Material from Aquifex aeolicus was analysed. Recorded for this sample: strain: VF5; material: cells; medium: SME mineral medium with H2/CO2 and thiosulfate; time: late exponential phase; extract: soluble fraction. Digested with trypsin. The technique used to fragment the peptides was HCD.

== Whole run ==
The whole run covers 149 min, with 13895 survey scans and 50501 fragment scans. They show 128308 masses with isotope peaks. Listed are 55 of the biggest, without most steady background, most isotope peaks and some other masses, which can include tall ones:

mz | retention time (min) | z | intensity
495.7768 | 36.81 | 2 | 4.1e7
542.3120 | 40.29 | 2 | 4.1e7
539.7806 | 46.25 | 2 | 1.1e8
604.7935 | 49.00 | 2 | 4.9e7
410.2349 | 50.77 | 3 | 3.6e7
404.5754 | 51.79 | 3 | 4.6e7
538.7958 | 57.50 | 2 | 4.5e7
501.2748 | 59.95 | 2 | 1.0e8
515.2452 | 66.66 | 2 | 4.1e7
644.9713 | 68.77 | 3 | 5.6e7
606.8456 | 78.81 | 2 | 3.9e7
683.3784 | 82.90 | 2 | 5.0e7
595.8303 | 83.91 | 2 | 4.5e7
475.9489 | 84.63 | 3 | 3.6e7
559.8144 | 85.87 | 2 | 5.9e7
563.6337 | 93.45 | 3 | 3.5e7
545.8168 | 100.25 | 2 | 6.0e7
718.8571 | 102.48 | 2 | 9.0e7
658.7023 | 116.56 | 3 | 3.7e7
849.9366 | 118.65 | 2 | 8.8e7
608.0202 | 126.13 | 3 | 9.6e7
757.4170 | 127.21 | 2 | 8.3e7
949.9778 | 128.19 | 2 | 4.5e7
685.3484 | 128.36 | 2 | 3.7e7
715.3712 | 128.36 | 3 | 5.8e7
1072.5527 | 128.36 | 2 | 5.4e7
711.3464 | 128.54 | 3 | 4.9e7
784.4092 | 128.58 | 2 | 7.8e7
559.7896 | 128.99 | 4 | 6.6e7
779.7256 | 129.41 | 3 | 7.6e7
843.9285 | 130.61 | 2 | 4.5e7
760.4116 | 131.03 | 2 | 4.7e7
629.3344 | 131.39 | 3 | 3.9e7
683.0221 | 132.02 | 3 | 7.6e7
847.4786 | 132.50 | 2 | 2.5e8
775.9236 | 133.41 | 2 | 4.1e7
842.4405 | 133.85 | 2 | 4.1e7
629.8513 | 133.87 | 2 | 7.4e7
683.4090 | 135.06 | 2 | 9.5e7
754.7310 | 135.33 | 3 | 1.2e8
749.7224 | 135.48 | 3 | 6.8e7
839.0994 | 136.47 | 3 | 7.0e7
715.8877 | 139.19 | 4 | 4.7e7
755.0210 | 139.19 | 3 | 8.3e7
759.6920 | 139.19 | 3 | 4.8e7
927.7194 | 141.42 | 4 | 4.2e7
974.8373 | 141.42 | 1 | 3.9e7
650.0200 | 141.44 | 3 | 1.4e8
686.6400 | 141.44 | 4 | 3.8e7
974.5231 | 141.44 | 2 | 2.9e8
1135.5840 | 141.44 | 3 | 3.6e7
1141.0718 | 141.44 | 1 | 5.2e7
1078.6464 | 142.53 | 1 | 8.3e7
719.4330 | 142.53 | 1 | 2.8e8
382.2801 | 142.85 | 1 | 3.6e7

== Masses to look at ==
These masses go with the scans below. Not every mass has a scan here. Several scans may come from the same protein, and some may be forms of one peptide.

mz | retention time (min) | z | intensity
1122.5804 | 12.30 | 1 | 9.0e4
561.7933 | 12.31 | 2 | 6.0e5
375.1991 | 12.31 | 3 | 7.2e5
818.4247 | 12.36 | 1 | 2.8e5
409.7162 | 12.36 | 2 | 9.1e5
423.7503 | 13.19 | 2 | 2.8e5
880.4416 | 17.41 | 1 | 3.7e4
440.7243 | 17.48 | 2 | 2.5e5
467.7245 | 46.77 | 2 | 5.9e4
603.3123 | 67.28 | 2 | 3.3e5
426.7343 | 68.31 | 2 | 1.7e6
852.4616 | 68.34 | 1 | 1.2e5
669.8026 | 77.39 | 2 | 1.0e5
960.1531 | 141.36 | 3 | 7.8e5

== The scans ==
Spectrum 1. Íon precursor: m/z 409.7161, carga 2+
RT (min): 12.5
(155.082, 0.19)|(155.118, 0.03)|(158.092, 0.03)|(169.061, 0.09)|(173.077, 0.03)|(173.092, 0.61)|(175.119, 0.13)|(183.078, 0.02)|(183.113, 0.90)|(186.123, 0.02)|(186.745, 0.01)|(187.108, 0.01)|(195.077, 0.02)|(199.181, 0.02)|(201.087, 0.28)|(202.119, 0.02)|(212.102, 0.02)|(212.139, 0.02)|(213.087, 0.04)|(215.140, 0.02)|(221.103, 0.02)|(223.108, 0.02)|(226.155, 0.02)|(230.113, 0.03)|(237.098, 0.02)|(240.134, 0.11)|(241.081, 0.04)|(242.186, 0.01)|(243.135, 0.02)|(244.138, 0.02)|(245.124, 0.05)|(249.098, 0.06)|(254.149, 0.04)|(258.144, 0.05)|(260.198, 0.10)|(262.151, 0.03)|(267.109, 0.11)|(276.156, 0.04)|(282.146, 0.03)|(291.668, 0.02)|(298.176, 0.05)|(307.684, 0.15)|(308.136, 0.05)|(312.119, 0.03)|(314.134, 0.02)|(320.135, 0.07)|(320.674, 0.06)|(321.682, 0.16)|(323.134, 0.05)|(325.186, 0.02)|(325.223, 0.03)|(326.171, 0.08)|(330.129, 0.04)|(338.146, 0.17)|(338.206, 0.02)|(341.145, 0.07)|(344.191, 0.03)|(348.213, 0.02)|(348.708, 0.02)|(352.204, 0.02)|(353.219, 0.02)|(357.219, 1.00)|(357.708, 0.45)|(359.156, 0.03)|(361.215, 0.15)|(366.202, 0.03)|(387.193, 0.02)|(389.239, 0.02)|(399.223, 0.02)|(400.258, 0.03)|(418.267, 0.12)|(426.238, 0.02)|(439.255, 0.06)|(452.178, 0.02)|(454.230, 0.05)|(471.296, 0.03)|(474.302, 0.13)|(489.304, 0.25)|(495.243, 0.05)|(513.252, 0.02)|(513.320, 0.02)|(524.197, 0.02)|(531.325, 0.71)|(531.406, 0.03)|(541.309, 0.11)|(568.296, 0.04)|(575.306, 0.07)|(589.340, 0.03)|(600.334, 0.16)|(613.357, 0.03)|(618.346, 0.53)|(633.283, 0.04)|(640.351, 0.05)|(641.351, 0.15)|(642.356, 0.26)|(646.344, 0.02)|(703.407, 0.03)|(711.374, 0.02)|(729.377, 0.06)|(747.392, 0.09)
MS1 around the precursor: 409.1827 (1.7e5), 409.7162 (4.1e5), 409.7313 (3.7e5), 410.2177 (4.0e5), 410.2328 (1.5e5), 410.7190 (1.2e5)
Call: AEEAGTLK (85%) or anything else (15%)
Annotation:
ion	m/z
a2+	173.092
b2-H2O+	183.078
b2+	201.087
internal-AGT-H2O	212.102
internal-AGT	230.113
y2-H2O+	242.186
y2+	260.198
b3-H2O+	312.119
b3+	330.129
internal-EAGT	359.156
y4-H2O+	400.258
y4+	418.267
y5-H2O+	471.296
y5+	489.304
y6-H2O+	600.334
y6+	618.346
y7-H2O+	729.377
y7+	747.392

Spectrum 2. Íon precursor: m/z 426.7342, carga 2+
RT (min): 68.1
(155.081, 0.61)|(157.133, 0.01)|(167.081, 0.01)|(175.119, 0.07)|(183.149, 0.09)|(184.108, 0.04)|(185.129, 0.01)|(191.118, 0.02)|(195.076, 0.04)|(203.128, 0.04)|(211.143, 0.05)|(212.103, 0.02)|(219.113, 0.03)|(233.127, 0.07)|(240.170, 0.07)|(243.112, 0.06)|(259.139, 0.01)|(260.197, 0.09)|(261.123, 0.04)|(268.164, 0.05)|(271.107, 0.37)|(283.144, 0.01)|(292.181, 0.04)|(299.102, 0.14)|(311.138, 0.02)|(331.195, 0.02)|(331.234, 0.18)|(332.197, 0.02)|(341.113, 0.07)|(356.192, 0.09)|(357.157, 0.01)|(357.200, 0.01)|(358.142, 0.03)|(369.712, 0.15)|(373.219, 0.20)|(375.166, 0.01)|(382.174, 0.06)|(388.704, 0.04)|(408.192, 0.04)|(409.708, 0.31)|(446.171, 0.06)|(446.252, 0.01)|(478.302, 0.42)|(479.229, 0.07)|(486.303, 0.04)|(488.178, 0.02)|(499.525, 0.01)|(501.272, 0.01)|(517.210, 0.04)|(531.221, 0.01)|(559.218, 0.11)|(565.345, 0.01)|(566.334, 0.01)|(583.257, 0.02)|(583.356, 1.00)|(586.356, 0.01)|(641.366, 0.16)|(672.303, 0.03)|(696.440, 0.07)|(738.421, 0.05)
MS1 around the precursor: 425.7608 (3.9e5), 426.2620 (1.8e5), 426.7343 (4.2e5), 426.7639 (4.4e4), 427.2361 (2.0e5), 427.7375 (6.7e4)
Call: NPYFAIK (99%)
Annotation:
ion	m/z
a2+	184.108
b2-NH3+	195.076
b2+	212.103
y2+	260.197
y3+	331.234
internal-FAI	332.197
b3-H2O+	357.157
b3-NH3+	358.142
y6++	369.712
b3+	375.166
internal-YFA	382.174
internal-PYF	408.192
y4+	478.302
internal-PYFA	479.229
y5+	641.366
y6+	738.421
Apparently also in the isolation window: GPIPLPTR, charge 2, m/z 425.76; its peaks: b2+ 155.081, y1+ 175.119, b3+ 268.164, y3+ 373.219, y4+ 486.303, y5+ 583.356, y6+ 696.440

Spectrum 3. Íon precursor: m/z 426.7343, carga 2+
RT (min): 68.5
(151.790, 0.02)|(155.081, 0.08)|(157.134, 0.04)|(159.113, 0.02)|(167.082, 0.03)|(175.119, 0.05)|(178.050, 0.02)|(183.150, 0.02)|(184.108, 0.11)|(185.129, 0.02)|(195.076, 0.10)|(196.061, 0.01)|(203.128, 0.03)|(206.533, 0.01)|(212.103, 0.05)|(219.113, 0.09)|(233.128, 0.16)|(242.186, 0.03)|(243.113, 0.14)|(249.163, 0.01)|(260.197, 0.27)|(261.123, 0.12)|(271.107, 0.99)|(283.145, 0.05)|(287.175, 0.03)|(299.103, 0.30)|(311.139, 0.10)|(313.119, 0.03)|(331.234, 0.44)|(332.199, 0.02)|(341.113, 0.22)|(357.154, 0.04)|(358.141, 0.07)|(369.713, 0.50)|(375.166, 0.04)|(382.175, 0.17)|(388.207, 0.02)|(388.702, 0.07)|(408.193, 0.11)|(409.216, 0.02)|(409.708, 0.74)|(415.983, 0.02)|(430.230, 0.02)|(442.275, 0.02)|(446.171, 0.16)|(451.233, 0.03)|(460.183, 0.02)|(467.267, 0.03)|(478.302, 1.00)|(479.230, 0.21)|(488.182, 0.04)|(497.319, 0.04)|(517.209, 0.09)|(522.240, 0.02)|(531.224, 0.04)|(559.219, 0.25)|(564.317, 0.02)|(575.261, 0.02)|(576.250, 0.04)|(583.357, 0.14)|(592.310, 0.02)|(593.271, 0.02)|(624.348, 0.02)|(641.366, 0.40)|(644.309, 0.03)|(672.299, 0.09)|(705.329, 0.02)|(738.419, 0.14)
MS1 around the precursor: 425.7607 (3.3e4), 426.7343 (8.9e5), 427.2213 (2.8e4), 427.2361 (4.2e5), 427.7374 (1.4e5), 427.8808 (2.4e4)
The same precursor as scan 2 and at about the same time. Shared peaks include scan 2's b2+, b3+, y2+, y3+, y4+, y5+, y6+ and y6++.
Call: NPYFAIK (99%)
Annotation:
ion	m/z
a2+	184.108
b2-NH3+	195.076
b2+	212.103
y2-H2O+	242.186
y2+	260.197
y3+	331.234
internal-FAI	332.199
b3-H2O+	357.154
b3-NH3+	358.141
y6++	369.713
b3+	375.166
internal-YFA	382.175
internal-PYF	408.193
y4+	478.302
internal-PYFA	479.230
b4+	522.240
b5-H2O+	575.261
b5-NH3+	576.250
internal-PYFAI	592.310
b5+	593.271
y5+	641.366
y6+	738.419

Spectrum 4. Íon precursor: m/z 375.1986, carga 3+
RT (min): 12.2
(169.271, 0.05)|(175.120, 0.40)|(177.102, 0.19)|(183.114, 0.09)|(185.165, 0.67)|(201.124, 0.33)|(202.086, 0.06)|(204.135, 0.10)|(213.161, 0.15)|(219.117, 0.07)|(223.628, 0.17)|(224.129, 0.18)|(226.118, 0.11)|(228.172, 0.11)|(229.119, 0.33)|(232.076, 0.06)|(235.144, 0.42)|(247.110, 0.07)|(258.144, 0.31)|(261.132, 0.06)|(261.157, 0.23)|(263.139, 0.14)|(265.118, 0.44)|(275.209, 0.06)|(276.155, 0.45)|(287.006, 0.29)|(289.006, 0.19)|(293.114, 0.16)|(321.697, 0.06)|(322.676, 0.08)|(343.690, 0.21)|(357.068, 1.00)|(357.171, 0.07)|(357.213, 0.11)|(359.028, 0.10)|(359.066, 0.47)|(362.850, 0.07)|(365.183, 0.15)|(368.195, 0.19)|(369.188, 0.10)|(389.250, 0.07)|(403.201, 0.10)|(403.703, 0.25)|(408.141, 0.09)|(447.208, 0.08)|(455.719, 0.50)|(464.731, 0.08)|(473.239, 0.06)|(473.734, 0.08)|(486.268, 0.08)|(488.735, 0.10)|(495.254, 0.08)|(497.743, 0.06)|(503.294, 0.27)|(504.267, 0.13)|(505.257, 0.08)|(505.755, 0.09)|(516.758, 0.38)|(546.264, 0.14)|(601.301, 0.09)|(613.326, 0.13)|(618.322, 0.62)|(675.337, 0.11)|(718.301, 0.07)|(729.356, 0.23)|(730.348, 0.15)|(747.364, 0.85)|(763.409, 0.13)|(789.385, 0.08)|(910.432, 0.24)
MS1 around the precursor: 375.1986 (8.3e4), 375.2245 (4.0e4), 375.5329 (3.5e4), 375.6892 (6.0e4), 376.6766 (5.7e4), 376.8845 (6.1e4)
Call: IVYEDNKGGK at M+1 (99%)
Annotation:
ion	m/z
a2+	185.165
y2+	204.135
b2+	213.161
y3+	261.157
y7-H2O++	365.183
parent-NH3+++	369.188
y4+	389.250
internal-YED	408.141
y8-NH3++	447.208
y8++	455.719
y5-NH3+	486.268
b9++	488.735
y5+	503.294
y6-NH3+	601.301
y6+	618.322
y7-H2O+	729.356
y7-NH3+	730.348
y7+	747.364
y8+	910.432

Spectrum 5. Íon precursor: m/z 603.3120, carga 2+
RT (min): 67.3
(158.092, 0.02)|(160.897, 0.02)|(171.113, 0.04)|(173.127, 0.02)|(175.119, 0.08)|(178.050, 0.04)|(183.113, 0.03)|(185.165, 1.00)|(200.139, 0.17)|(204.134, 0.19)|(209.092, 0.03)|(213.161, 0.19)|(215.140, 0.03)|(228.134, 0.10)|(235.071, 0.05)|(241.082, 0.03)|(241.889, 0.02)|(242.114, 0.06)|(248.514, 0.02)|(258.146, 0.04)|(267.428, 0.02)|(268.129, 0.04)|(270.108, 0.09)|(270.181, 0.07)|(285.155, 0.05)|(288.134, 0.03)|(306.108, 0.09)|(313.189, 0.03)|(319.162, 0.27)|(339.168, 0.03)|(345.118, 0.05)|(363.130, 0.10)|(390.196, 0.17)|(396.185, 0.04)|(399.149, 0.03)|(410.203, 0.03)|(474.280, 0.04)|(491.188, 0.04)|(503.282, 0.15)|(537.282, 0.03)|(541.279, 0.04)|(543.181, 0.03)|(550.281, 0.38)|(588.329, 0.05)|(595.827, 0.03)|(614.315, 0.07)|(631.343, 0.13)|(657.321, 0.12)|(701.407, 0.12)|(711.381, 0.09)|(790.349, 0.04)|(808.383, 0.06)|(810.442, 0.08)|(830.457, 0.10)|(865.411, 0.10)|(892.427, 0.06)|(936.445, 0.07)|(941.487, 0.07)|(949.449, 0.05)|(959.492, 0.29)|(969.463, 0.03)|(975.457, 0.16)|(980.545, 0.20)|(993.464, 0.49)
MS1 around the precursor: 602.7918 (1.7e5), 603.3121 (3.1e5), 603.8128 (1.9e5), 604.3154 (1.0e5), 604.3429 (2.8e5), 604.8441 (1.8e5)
Call: IVGDVDFEGVR (90%)
Annotation:
ion	m/z
y1-NH3+	158.092
y1+	175.119
a2+	185.165
b2+	213.161
b3+	270.181
y8+	936.445
y9-H2O+	975.457
y9+	993.464

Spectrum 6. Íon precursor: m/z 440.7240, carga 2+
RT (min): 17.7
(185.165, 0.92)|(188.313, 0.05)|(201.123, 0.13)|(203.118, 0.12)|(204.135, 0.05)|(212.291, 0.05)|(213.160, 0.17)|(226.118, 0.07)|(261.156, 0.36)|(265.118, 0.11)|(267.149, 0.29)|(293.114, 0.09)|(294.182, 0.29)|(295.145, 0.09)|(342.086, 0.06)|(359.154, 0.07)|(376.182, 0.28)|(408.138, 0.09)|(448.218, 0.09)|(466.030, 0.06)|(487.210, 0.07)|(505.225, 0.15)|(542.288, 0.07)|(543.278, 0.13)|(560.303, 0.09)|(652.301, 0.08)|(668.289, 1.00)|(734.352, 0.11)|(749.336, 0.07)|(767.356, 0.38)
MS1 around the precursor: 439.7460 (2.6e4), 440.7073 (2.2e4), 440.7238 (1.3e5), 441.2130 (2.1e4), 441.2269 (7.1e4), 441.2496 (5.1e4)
Call: IVYEDNK (99%)
Annotation:
ion	m/z
a2+	185.165
b2+	213.160
y2+	261.156
internal-YE-CO	265.118
internal-YE	293.114
y3-NH3+	359.154
y3+	376.182
internal-YED	408.138
y4-H2O+	487.210
y4+	505.225
y5+	668.289
y6+	767.356

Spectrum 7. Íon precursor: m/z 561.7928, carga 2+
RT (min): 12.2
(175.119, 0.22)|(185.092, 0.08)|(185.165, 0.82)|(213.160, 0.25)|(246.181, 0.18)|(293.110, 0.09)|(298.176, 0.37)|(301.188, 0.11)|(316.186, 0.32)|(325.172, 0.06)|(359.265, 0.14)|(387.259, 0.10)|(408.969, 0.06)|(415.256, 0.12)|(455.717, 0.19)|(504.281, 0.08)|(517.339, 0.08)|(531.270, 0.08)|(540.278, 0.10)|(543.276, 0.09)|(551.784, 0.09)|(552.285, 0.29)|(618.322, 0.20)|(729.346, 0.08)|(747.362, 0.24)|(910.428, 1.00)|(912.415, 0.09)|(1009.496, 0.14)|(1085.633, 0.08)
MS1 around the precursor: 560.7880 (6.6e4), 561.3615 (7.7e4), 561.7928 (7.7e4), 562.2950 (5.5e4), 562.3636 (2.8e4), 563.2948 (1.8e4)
Against scan 6, the neutral mass is about 242.14 Da heavier. Shared peaks include that scan's b2+. Moved by the same mass: that scan's y3+ to 618.322 (y6+ here), y4+ to 747.362 (y7+ here), y5+ to 910.428 (y8+ here), y6+ to 1009.496 (y9+ here).
Call: IVYEDNKGGK (90%)
Annotation:
ion	m/z
a2+	185.165
b2+	213.160
y8++	455.717
y6+	618.322
y7+	747.362
y8+	910.428
y9+	1009.496

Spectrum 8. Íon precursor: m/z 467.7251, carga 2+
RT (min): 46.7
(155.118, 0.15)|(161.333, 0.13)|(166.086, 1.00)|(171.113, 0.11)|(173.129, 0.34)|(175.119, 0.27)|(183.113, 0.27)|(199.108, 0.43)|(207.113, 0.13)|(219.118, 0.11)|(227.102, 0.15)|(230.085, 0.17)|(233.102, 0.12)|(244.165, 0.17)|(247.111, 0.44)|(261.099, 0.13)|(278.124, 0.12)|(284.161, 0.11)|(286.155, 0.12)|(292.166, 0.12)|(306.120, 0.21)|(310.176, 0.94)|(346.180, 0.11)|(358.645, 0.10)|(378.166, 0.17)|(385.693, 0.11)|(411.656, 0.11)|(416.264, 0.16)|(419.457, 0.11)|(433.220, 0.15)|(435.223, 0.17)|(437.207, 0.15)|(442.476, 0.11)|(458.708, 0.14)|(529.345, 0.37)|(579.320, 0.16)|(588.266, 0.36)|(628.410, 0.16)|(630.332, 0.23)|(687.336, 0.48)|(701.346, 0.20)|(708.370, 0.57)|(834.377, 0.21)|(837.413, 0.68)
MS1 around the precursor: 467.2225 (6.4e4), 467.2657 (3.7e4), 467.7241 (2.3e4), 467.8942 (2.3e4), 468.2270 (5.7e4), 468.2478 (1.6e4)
Call: no confident match

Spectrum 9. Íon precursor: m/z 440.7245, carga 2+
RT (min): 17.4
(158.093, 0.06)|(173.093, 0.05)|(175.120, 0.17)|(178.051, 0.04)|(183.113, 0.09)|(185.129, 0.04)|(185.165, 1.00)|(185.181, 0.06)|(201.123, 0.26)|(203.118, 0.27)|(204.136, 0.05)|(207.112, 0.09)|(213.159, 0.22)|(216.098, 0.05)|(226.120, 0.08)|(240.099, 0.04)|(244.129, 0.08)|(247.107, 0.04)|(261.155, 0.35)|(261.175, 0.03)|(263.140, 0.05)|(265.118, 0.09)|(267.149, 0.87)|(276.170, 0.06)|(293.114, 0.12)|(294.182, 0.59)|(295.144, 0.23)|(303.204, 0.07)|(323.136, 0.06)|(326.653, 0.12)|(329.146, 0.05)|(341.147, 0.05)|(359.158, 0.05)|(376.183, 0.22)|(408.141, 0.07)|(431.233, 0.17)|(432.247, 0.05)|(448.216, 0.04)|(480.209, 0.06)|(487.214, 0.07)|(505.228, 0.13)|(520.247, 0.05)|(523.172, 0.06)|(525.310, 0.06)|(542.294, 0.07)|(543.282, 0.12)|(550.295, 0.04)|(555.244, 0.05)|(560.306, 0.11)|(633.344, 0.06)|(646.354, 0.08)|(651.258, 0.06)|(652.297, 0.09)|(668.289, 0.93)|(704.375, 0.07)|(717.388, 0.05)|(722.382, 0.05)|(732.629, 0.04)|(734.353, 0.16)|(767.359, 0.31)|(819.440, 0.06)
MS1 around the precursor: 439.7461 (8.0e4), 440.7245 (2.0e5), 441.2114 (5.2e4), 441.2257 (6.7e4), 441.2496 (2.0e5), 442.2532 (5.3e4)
The same precursor as scan 6 and at about the same time. The peaks in common include scan 6's b2+, y2+, y3+, y4+, y5+ and y6+.
Call: IVYEDNK (99%)
Annotation:
ion	m/z
a2+	185.165
b2+	213.159
y2-NH3+	244.129
y2+	261.155
y3-NH3+	359.158
y3+	376.183
internal-YED	408.141
y4-H2O+	487.214
y4+	505.228
y5-NH3+	651.258
y5+	668.289
y6+	767.359

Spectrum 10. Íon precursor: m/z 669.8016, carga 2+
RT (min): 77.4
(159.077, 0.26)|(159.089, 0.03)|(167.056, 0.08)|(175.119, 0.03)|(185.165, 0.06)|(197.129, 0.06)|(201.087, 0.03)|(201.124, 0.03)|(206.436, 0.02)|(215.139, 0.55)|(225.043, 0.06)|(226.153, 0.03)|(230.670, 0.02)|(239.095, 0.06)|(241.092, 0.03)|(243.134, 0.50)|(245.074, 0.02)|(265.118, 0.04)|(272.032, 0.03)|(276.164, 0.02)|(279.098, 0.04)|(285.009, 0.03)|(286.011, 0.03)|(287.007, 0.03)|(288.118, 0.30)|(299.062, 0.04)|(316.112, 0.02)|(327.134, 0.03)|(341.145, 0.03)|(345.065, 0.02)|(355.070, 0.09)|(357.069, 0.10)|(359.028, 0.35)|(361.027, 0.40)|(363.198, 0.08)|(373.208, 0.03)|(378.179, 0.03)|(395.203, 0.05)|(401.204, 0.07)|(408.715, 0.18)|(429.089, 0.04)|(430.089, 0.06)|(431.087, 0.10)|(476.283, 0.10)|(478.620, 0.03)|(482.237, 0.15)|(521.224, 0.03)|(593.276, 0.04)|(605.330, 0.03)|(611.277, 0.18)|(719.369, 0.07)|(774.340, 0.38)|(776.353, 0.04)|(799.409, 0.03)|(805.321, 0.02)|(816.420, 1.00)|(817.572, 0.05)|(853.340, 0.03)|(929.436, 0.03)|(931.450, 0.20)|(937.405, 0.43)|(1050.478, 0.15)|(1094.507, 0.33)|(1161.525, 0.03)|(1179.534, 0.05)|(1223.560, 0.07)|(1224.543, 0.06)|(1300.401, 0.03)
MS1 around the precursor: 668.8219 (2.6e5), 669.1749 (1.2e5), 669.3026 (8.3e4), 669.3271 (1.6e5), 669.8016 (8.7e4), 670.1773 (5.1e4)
Call: unidentified
Seems to contain ions of: LEYDPNELSTR, charge 2, m/z 668.82; its peaks: y1+ 175.119, b2+ 243.134, y3+ 363.198, y4+ 476.283, b4+ 521.224, y5+ 605.330, y6+ 719.369, y7+ 816.420, y8+ 931.450, y9+ 1094.507, y10+ 1223.560

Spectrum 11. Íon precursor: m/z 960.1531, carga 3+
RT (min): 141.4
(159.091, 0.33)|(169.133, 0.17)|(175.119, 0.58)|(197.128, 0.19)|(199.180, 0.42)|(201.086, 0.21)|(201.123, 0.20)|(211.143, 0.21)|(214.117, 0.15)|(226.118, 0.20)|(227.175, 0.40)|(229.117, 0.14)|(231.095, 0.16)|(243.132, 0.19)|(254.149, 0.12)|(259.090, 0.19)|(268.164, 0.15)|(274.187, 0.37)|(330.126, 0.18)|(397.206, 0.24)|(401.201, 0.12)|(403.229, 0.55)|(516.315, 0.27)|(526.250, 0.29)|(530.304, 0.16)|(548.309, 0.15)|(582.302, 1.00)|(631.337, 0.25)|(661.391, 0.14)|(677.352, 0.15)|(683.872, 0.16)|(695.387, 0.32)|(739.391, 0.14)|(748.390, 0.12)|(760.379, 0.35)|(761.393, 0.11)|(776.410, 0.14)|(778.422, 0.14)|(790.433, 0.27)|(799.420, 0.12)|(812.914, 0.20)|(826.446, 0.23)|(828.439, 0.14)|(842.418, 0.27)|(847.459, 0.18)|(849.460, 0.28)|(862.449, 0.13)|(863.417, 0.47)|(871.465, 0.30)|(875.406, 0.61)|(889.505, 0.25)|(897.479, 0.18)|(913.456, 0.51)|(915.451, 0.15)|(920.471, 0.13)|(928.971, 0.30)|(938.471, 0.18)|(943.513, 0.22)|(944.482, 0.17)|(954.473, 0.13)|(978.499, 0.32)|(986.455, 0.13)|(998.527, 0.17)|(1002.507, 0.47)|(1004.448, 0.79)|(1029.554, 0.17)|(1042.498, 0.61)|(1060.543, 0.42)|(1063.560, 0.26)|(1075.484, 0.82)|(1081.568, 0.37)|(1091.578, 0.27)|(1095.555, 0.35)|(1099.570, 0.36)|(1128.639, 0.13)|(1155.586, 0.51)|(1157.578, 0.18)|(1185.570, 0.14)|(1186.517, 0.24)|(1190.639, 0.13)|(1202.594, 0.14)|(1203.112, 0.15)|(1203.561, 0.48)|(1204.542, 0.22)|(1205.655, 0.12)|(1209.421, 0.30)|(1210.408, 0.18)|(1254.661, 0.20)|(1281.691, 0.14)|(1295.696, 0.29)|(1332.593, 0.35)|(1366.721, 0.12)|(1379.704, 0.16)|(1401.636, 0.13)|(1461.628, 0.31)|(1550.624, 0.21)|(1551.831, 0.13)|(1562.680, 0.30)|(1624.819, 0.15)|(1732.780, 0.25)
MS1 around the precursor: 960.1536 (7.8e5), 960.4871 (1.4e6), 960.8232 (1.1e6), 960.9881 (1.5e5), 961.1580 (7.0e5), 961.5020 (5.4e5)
Call: no peptide assigned

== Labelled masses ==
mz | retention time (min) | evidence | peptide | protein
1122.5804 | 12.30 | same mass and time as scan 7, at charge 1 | IVYEDNKGGK | Sulphur oxidation protein SoxZ domain-containing protein (O67674)
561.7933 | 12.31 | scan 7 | IVYEDNKGGK | Sulphur oxidation protein SoxZ domain-containing protein (O67674)
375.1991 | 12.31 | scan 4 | IVYEDNKGGK at M+1 | Sulphur oxidation protein SoxZ domain-containing protein (O67674)
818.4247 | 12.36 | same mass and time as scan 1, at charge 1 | AEEAGTLK | Sulphur oxidation protein SoxZ domain-containing protein (O67674)
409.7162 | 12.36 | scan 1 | AEEAGTLK | Sulphur oxidation protein SoxZ domain-containing protein (O67674)
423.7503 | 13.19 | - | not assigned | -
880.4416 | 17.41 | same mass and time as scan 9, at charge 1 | IVYEDNK | Sulphur oxidation protein SoxZ domain-containing protein (O67674)
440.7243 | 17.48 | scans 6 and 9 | IVYEDNK | Sulphur oxidation protein SoxZ domain-containing protein (O67674)
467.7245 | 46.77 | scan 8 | not assigned | -
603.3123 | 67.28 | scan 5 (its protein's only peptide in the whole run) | IVGDVDFEGVR | folD (rests on one peptide)
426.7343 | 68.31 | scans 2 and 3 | NPYFAIK | Sulphur oxidation protein SoxZ domain-containing protein (O67674)
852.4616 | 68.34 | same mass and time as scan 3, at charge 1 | NPYFAIK | Sulphur oxidation protein SoxZ domain-containing protein (O67674)
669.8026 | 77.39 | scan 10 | not assigned | -
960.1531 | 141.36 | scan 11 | not assigned | -

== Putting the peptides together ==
- Scans 1, 2, 3, 4, 6, 7 and 9: 4 peptides of Sulphur oxidation protein SoxZ domain-containing protein (aq_1809, O67674). These scans cover residues 74-80 and 83-100 of its 110 residues.